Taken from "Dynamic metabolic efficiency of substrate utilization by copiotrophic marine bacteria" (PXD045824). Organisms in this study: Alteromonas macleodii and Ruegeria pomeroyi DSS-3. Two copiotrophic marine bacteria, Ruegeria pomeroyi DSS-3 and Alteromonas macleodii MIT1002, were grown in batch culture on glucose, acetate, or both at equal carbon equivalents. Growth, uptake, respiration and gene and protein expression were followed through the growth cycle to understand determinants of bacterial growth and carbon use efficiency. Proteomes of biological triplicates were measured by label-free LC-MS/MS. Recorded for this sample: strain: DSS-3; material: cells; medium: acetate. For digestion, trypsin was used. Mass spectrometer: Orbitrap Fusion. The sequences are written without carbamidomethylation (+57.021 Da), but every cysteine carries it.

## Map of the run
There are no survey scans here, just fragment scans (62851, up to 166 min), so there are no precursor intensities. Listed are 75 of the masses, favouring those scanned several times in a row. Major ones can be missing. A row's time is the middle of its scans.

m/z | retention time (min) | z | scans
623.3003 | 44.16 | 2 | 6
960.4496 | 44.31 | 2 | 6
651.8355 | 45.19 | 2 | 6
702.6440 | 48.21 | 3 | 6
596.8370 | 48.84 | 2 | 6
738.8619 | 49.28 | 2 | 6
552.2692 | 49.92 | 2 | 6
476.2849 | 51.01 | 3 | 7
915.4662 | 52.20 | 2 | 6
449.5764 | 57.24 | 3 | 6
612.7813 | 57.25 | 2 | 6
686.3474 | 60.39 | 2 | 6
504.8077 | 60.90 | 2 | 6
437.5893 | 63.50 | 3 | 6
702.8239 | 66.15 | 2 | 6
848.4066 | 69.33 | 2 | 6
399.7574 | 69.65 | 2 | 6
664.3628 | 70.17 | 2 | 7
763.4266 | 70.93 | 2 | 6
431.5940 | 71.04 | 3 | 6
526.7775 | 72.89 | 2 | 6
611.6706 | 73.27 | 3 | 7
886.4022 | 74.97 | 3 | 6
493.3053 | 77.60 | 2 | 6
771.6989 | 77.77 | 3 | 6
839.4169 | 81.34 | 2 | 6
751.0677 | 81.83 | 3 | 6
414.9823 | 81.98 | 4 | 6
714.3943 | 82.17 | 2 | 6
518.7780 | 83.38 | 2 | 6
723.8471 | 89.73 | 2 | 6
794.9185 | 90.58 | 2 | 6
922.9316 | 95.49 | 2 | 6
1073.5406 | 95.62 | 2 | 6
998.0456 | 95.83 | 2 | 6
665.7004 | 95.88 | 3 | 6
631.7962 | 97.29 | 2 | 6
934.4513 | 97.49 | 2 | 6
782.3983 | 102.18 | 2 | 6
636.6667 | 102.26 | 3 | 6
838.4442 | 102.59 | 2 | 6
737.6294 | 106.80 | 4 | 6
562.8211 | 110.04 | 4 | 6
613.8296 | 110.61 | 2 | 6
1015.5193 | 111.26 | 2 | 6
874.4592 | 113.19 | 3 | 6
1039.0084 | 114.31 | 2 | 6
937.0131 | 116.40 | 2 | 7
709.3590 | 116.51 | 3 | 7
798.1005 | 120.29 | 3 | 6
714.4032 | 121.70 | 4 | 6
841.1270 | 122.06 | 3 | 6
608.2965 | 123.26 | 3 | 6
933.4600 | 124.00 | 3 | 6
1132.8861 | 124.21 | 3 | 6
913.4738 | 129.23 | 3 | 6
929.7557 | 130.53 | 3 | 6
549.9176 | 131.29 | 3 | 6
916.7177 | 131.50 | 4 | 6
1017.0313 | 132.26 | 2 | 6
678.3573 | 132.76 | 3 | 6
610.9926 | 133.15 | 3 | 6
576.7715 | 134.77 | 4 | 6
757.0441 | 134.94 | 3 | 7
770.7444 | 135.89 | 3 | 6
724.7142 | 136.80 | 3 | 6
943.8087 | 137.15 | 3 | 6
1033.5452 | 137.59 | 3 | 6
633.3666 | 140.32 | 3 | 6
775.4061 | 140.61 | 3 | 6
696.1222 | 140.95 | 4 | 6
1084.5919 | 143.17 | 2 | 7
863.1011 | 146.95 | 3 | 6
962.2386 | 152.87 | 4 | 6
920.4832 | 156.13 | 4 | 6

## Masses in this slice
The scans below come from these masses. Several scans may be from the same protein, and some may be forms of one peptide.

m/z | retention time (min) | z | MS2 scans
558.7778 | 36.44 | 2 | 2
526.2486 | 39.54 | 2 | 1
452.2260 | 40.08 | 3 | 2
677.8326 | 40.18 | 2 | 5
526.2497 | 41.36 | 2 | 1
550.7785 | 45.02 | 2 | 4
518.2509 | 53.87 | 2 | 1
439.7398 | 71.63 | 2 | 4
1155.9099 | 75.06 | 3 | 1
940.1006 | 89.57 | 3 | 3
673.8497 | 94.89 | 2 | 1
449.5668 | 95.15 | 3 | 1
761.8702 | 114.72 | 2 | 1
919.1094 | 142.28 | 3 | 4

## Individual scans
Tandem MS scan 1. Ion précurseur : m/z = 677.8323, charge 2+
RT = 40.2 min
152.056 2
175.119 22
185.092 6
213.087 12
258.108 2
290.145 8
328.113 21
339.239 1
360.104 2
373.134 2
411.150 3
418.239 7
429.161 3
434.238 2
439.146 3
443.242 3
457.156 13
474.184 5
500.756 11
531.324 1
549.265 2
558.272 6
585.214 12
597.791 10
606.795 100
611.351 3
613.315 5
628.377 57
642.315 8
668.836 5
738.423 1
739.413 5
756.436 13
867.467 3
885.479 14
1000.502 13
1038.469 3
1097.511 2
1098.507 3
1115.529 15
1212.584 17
Suggested sequence: AAPDDEQPLKDR (99%)
Matched peaks: {"y1": 175.12, "y2": 290.15, "y3": 418.24, "y4": 531.32, "y5": 628.38, "y6": 756.44, "y7": 885.48, "y7++": 443.24, "y8": 1000.50, "y8++": 500.76, "y9": 1115.53, "y9++": 558.27, "y10": 1212.58, "y10++": 606.80, "y11++": 642.32, "y5-NH3": 611.35, "y6-H2O": 738.42, "y6-NH3": 739.41, "y7-H2O": 867.47, "y7-H2O++": 434.24, "y9-H2O": 1097.51, "y9-NH3": 1098.51, "y9-H2O++": 549.27, "y10-H2O++": 597.79, "internal PD-CO": 185.09, "internal PD": 213.09, "internal EQ": 258.11, "internal PDD": 328.11, "internal PLK": 339.24, "internal DDE": 360.10, "internal DEQ": 373.13, "internal PDDE": 457.16, "internal PDDEQ": 585.21}

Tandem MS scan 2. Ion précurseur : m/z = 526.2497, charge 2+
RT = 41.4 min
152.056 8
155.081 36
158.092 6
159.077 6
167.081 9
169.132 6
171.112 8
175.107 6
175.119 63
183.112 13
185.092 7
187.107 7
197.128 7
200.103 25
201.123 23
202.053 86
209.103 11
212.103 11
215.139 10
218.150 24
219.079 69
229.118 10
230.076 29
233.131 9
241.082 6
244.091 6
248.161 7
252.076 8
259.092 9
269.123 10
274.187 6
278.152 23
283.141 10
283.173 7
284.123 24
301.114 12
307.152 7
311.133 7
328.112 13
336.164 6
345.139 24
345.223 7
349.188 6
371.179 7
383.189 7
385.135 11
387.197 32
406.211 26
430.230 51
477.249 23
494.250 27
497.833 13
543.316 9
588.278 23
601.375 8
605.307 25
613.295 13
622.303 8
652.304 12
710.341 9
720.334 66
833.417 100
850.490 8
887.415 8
Suggested sequence: AM(ox)IDQAGAMK (99%)
Matched peaks: {"y2": 278.15, "y3": 349.19, "y4": 406.21, "y5": 477.25, "y6": 605.31, "y7": 720.33, "y8": 833.42, "b2": 219.08, "y6-NH3": 588.28, "b2-CH4SO": 155.08, "b4-CH4SO": 383.19, "b8-CH4SO": 710.34, "prec-CH4SO++": 494.25, "internal AGA": 200.10}

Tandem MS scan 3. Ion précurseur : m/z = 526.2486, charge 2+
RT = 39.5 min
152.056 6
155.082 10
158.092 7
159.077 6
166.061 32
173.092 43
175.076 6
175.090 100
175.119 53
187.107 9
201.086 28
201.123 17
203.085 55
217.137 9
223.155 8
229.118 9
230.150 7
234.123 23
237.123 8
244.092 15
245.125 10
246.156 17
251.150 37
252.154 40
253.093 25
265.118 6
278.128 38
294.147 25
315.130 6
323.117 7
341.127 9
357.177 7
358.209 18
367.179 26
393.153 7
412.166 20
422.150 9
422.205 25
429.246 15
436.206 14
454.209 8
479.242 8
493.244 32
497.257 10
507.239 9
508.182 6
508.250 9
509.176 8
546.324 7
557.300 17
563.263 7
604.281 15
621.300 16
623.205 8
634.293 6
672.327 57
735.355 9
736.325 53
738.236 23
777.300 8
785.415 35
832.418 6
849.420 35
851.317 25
Suggested sequence: AMIDQAGAM(ox)K (99%)
Matched peaks: {"y2": 294.15, "y4": 422.21, "y5": 493.24, "y6": 621.30, "y7": 736.33, "y8": 849.42, "b2": 203.09, "y2-CH4SO": 230.15, "y4-CH4SO": 358.21, "y5-CH4SO": 429.25, "y6-CH4SO": 557.30, "y6-NH3": 604.28, "y7-CH4SO": 672.33, "y8-CH4SO": 785.42, "a2": 175.09, "internal DQA": 315.13, "internal IDQ": 357.18}

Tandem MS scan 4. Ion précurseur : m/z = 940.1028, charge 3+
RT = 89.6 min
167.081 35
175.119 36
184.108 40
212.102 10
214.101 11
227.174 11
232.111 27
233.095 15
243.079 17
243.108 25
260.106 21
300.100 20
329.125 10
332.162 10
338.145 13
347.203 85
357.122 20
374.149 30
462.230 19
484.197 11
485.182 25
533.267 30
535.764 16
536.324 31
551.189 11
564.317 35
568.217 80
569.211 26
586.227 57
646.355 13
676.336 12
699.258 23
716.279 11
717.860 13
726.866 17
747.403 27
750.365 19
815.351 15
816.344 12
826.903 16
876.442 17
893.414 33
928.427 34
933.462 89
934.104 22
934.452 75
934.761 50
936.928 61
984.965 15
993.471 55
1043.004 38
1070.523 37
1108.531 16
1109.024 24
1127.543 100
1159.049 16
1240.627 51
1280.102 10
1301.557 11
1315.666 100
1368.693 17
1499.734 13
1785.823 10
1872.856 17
Suggested sequence: QMGGQTMVLSGNDMQLGHGETIADTAR (99%)
Matched peaks: {"y1": 175.12, "y3": 347.20, "y4": 462.23, "y5": 533.27, "y6": 646.36, "y7": 747.40, "y8": 876.44, "y9": 933.46, "y10": 1070.52, "y10++": 535.76, "y11": 1127.54, "y12": 1240.63, "y13": 1368.69, "y14": 1499.73, "y14++": 750.37, "y17": 1785.82, "y17++": 893.41, "y18": 1872.86, "y18++": 936.93, "y19++": 993.47, "y20++": 1043.00, "y21++": 1108.53, "y22++": 1159.05, "y25++": 1280.10, "b2": 260.11, "b4": 374.15, "y13-NH3++": 676.34, "y19-NH3++": 984.97, "b2-NH3": 243.08, "b3-NH3": 300.10, "b4-NH3": 357.12, "b5-H2O": 484.20, "b5-NH3": 485.18, "b6-NH3": 586.23, "b7-H2O": 716.28, "b8-H2O": 815.35, "b8-NH3": 816.34, "b13-H2O": 1301.56, "a2": 232.11, "prec-H2O+++": 934.10, "internal TM": 233.10, "internal GGQ": 243.11, "internal TMV": 332.16, "y21++ M+1": 1109.02}

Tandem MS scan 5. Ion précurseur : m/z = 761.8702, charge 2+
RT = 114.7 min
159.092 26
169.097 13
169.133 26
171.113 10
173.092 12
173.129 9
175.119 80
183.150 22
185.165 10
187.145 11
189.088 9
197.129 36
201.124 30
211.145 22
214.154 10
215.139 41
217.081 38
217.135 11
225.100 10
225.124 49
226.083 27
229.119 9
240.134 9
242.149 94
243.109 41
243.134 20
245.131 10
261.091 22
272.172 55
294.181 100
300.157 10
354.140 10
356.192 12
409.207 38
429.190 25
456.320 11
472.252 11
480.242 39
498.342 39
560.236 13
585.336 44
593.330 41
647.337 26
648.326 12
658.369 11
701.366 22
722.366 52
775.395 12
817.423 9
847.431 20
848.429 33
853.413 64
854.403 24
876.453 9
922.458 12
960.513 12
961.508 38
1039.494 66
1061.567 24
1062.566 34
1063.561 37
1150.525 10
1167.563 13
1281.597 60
Suggested sequence: LQNQWMELADFK (99%)
Matched peaks: {"y2": 294.18, "y3": 409.21, "y4": 480.24, "y5": 593.33, "y6": 722.37, "y7": 853.41, "y8": 1039.49, "y9": 1167.56, "y10": 1281.60, "b2": 242.15, "b3": 356.19, "y9-NH3": 1150.53, "b2-NH3": 225.12, "a2": 214.15, "internal LAD": 300.16, "internal NQW": 429.19, "Imm-W": 159.09}

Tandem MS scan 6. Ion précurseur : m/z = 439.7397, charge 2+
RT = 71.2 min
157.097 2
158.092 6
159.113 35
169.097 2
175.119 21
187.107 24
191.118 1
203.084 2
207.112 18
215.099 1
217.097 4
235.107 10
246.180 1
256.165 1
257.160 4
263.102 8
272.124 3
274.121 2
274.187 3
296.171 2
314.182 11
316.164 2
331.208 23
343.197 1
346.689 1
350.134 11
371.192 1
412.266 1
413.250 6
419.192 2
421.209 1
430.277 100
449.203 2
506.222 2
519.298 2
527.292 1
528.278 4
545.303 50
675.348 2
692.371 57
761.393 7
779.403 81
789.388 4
Suggested sequence: VSFDVGVR (99%)
Matched peaks: {"y1": 175.12, "y2": 274.19, "y3": 331.21, "y4": 430.28, "y5": 545.30, "y6": 692.37, "y6++": 346.69, "y7": 779.40, "b2": 187.11, "b4": 449.20, "y1-NH3": 158.09, "y2-NH3": 257.16, "y3-NH3": 314.18, "y4-H2O": 412.27, "y4-NH3": 413.25, "y5-H2O": 527.29, "y5-NH3": 528.28, "y6-NH3": 675.35, "y7-H2O": 761.39, "b2-H2O": 169.10, "b3-H2O": 316.16, "a2": 159.11, "a4": 421.21, "internal VG": 157.10, "internal SF-CO": 207.11, "internal SF-H2O": 217.10, "internal SF": 235.11, "internal VGV": 256.17, "internal FD": 263.10, "internal DVG": 272.12, "internal SFD": 350.13, "internal DVGV": 371.19, "internal FDVG": 419.19}

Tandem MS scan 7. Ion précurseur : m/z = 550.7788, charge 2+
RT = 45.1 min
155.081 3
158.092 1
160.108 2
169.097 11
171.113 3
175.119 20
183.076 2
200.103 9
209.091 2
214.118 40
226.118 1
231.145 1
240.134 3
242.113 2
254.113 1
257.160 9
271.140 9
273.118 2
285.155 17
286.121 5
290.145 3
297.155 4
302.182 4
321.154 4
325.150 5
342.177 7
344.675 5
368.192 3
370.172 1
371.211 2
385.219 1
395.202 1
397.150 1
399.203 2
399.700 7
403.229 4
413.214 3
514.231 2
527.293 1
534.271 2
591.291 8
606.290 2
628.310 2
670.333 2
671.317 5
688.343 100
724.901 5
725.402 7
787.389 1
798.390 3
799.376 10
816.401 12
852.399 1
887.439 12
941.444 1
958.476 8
Suggested sequence: AAAAQPGMIDR (99%)
Matched peaks: {"y1": 175.12, "y2": 290.15, "y3": 403.23, "y4": 534.27, "y5": 591.29, "y6": 688.34, "y6++": 344.68, "y7": 816.40, "y8": 887.44, "y9": 958.48, "b3": 214.12, "b4": 285.16, "b5": 413.21, "y1-NH3": 158.09, "y2-NH3": 273.12, "y3-H2O": 385.22, "y6-H2O": 670.33, "y6-NH3": 671.32, "y7-H2O": 798.39, "y7-NH3": 799.38, "y7-H2O++": 399.70, "y9-NH3": 941.44, "b5-H2O": 395.20, "a4": 257.16, "internal PG": 155.08, "internal AQ": 200.10, "internal QP": 226.12, "internal AAQ": 271.14, "internal PGM": 286.12, "internal AQP": 297.16, "internal AAAQ": 342.18, "internal AAQP": 368.19, "internal PGMI": 399.20, "internal PGMID": 514.23}

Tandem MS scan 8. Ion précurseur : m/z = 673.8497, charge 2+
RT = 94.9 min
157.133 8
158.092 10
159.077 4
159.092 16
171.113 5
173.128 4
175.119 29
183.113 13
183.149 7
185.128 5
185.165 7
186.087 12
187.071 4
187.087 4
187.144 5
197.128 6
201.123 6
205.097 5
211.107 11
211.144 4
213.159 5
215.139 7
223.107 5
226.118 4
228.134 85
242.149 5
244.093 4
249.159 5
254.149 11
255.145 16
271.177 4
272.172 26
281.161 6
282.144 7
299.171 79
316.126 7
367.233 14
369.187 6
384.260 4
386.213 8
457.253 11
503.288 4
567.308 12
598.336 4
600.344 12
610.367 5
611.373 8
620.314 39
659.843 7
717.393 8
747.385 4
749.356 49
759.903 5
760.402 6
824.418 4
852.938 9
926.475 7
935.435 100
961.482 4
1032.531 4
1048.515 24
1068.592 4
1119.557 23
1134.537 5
Suggested sequence: LNALWEYANPR (90%)
Matched peaks: {"y1": 175.12, "y2": 272.17, "y3": 386.21, "y4": 457.25, "y5": 620.31, "y6": 749.36, "y7": 935.44, "y8": 1048.52, "y9": 1119.56, "b2": 228.13, "b3": 299.17, "b5": 598.34, "b8": 961.48, "y1-NH3": 158.09, "y2-NH3": 255.15, "y3-NH3": 369.19, "b2-NH3": 211.11, "b3-H2O": 281.16, "b3-NH3": 282.14, "a3": 271.18, "internal AL-CO": 157.13, "internal AL": 185.13, "internal NA": 186.09, "internal WE": 316.13, "Imm-W": 159.09}

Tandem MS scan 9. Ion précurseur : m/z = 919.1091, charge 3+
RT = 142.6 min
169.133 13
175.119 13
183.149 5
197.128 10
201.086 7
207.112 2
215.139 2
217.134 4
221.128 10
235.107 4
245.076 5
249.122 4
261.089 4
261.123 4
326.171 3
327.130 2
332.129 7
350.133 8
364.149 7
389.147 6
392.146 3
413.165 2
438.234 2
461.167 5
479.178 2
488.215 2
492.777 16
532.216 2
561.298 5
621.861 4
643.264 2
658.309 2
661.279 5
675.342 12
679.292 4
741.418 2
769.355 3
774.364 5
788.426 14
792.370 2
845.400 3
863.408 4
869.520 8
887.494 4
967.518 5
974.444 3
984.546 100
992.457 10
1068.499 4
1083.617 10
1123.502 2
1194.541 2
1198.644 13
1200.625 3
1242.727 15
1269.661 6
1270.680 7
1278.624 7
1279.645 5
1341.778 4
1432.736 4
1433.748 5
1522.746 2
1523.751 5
Suggested sequence: TFDESVLAEMAEYADVPVINGLTDR (99%)
Matched peaks: {"y1": 175.12, "y5": 561.30, "y6": 675.34, "y7": 788.43, "y8": 887.49, "y9": 984.55, "y9++": 492.78, "y10": 1083.62, "y11": 1198.64, "y12": 1269.66, "y13": 1432.74, "b2": 249.12, "b3": 364.15, "b6": 679.29, "b7": 792.37, "b8": 863.41, "b9": 992.46, "b10": 1123.50, "b11": 1194.54, "y6-NH3": 658.31, "y9-NH3": 967.52, "b6-H2O": 661.28, "b7-H2O": 774.36, "b8-H2O": 845.40, "b9-H2O": 974.44, "a2": 221.13, "internal VP-CO": 169.13, "internal VP": 197.13, "internal AE": 201.09, "internal YA-CO": 207.11, "internal LT": 215.14, "internal YA": 235.11, "internal DE": 245.08, "internal EM": 261.09, "internal AEM": 332.13, "internal YAD": 350.13, "internal FDE": 392.15, "internal EMAE": 461.17, "internal FDES": 479.18, "y13 M+1": 1433.75}

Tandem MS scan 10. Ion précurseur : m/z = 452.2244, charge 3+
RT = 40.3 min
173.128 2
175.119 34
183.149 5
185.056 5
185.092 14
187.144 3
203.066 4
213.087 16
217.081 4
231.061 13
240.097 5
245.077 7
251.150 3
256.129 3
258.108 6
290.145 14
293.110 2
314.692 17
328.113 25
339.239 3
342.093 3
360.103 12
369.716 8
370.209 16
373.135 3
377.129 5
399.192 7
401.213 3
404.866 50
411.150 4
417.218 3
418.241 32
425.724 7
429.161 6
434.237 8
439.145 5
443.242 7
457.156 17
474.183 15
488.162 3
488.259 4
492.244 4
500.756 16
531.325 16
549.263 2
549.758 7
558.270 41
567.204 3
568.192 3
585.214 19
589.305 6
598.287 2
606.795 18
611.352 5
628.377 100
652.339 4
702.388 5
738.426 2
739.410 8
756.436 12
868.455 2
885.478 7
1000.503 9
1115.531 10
The same neutral mass as scan 1, in a different charge state and at about the same time. The peaks in common include that scan's y6, y7, y7++, y8, y8++, y9, y9++ and y10++.
Suggested sequence: AAPDDEQPLKDR (99%)
Matched peaks: {"y1": 175.12, "y2": 290.15, "y3": 418.24, "y4": 531.33, "y5": 628.38, "y5++": 314.69, "y6": 756.44, "y7": 885.48, "y7++": 443.24, "y8": 1000.50, "y8++": 500.76, "y9": 1115.53, "y9++": 558.27, "y10++": 606.80, "y10+++": 404.87, "y3-NH3": 401.21, "y5-NH3": 611.35, "y6-H2O": 738.43, "y6-NH3": 739.41, "y6-H2O++": 369.72, "y6-NH3++": 370.21, "y7-NH3": 868.46, "y7-H2O++": 434.24, "y8-NH3++": 492.24, "y9-H2O++": 549.26, "y9-NH3++": 549.76, "y10-NH3++": 598.29, "internal PD-CO": 185.09, "internal DD-CO": 203.07, "internal PD": 213.09, "internal DE-CO": 217.08, "internal DD": 231.06, "internal EQ-H2O": 240.10, "internal DE": 245.08, "internal EQ": 258.11, "internal PDD": 328.11, "internal PLK": 339.24, "internal DDE-H2O": 342.09, "internal DDE": 360.10, "internal DEQ": 373.14, "internal PDDE": 457.16, "internal DDEQ": 488.16, "internal PDDEQ": 585.21}

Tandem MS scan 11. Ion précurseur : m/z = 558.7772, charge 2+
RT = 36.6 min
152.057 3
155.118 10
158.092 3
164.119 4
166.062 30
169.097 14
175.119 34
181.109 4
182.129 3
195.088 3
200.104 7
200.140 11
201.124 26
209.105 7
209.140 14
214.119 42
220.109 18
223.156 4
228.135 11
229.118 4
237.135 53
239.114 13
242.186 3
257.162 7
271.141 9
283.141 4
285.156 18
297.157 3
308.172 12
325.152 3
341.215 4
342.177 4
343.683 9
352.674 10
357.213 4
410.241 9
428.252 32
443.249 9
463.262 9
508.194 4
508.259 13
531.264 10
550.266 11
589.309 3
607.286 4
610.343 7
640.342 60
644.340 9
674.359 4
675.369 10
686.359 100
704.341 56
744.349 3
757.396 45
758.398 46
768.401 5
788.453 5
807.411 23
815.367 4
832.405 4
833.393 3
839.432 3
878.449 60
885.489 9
Relative to scan 7, this peptide measures about 16.00 Da heavier. The peaks in common include that scan's b3, b4 and y1. Shifted by that mass, divided by the ion's charge: that scan's y4 to 550.27, y5 to 607.29, y6 to 704.34, y6++ to 352.67, y7 to 832.41.
Suggested sequence: AAAAQPGM(ox)IDR (99%)
Matched peaks: {"y1": 175.12, "y4": 550.27, "y5": 607.29, "y6": 704.34, "y6++": 352.67, "y7": 832.41, "b3": 214.12, "b4": 285.16, "y1-NH3": 158.09, "y6-CH4SO": 640.34, "y7-CH4SO": 768.40, "y7-NH3": 815.37, "a4": 257.16}
Probable co-eluting peptide: DLKAPGQAGTR/2 at m/z 557.30, with b2 229.12, b3 357.21, b4 428.25, y6 589.31, y7 686.36, y8 757.40, y9 885.49

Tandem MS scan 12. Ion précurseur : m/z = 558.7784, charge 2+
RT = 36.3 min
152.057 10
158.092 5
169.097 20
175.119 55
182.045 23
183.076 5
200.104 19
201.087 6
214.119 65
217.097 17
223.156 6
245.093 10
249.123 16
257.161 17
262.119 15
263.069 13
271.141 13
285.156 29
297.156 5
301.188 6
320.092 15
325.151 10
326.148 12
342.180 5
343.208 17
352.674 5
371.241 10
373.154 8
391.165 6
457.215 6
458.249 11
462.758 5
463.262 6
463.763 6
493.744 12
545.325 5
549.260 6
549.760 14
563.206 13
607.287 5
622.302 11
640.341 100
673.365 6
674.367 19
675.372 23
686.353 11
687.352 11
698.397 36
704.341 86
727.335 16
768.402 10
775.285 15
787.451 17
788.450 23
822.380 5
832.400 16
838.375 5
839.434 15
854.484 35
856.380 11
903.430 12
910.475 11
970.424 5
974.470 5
The same precursor as scan 11 and at about the same time. The peaks in common include that scan's b3, b4, y1, y5, y6, y6++ and y7.
Suggested sequence: AAAAQPGM(ox)IDR (99%)
Matched peaks: {"y1": 175.12, "y5": 607.29, "y6": 704.34, "y6++": 352.67, "y7": 832.40, "y8": 903.43, "y9": 974.47, "b3": 214.12, "b4": 285.16, "y1-NH3": 158.09, "y6-CH4SO": 640.34, "y7-CH4SO": 768.40, "y8-CH4SO": 839.43, "y9-CH4SO": 910.48, "a4": 257.16, "internal AAQ": 271.14, "internal AQP": 297.16, "internal AAAQ": 342.18}

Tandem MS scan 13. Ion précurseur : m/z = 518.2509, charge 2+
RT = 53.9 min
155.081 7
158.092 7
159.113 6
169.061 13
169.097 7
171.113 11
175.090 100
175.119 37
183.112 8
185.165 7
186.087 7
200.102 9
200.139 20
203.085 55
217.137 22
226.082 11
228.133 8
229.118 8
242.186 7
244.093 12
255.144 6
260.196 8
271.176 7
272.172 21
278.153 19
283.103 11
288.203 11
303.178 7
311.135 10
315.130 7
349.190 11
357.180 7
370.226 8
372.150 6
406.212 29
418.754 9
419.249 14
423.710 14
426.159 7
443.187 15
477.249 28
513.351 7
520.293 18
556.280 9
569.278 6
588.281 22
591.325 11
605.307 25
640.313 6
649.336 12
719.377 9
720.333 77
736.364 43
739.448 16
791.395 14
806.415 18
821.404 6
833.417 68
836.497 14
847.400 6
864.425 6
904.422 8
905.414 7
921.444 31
Against scan 3, the neutral mass is about 16.00 Da lighter. Recurring here: scan 3's b2. Shifted by that mass: scan 3's y2 to 278.15, y4 to 406.21, y5 to 477.25, y6 to 605.31, y7 to 720.33.
Suggested sequence: AMIDQAGAMK (99%)
Matched peaks: {"y2": 278.15, "y3": 349.19, "y4": 406.21, "y5": 477.25, "y6": 605.31, "y7": 720.33, "y8": 833.42, "b2": 203.09, "y6-NH3": 588.28, "a2": 175.09, "internal QA": 200.10, "internal ID": 229.12, "internal DQ": 244.09, "internal DQA": 315.13, "internal DQAG": 372.15}
Probable co-eluting peptide: LGQSETMLR/2 at m/z 517.77, with b2 171.11, y1 175.12, y2 288.20, y4 520.29, y5 649.34, y6 736.36, y7 864.43, y8 921.44

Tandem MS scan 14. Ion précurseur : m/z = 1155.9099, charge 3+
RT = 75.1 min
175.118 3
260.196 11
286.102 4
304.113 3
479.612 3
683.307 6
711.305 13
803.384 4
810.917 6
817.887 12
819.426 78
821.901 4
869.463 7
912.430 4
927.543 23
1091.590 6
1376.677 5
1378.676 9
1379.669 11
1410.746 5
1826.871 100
Suggested sequence: unidentified

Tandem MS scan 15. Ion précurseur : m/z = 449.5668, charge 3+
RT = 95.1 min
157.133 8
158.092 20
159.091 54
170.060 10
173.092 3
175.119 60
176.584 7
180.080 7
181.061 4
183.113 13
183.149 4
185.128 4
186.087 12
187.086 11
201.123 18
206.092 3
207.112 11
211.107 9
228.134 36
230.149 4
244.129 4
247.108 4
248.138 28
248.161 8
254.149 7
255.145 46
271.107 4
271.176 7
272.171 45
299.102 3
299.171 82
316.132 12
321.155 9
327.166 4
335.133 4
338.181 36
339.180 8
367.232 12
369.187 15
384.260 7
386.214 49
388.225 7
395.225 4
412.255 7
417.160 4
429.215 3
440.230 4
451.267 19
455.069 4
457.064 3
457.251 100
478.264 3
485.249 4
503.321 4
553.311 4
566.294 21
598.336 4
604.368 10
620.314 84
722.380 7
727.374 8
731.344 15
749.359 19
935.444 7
The same neutral mass as scan 8, at another charge and at about the same time. Shared peaks include scan 8's b5, y1, y2, y3, y4, y5, y6 and y7.
Suggested sequence: LNALWEYANPR (99%)
Matched peaks: {"y1": 175.12, "y2": 272.17, "y3": 386.21, "y4": 457.25, "y5": 620.31, "y6": 749.36, "y7": 935.44, "b2": 228.13, "b3": 299.17, "b4": 412.26, "b5": 598.34, "b6": 727.37, "y1-NH3": 158.09, "y2-NH3": 255.15, "y3-NH3": 369.19, "y6-H2O": 731.34, "b2-NH3": 211.11, "b4-NH3": 395.23, "a3": 271.18, "a4": 384.26, "internal AL-CO": 157.13, "internal AL": 185.13, "internal NA": 186.09, "internal WE": 316.13, "internal LWE": 429.22, "internal NALW": 485.25, "Imm-W": 159.09}

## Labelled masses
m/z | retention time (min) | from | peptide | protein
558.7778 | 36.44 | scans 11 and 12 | AAAAQPGM(ox)IDR | ctaA
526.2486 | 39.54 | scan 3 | AMIDQAGAM(ox)K | argF
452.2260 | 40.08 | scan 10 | AAPDDEQPLKDR | argF
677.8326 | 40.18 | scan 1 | AAPDDEQPLKDR | argF
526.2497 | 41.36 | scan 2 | AM(ox)IDQAGAMK | argF
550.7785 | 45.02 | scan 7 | AAAAQPGMIDR | ctaA
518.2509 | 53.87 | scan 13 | AMIDQAGAMK | argF
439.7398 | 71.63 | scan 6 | VSFDVGVR | argF
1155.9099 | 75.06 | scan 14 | unlabelled | -
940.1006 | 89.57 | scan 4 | QMGGQTMVLSGNDMQLGHGETIADTAR | argF
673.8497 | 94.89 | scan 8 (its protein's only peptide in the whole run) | LNALWEYANPR | ccmC (rests on one peptide)
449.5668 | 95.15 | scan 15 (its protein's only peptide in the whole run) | LNALWEYANPR | ccmC (rests on one peptide)
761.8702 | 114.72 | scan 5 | LQNQWMELADFK | ctaA
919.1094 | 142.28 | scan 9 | TFDESVLAEMAEYADVPVINGLTDR | argF

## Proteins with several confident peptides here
- Scans 1, 2, 3, 4, 6, 9, 10 and 13: 5 peptides of Ornithine carbamoyltransferase (argF, Q5LUT9). These scans cover residues 17-26, 35-46, 61-95 and 108-132 of its 308 residues.
- Scans 5, 7, 11 and 12: 2 peptides of Heme A synthase (ctaA, Q5LRS1). These scans cover residues 17-27 and 99-110 of its 380 residues.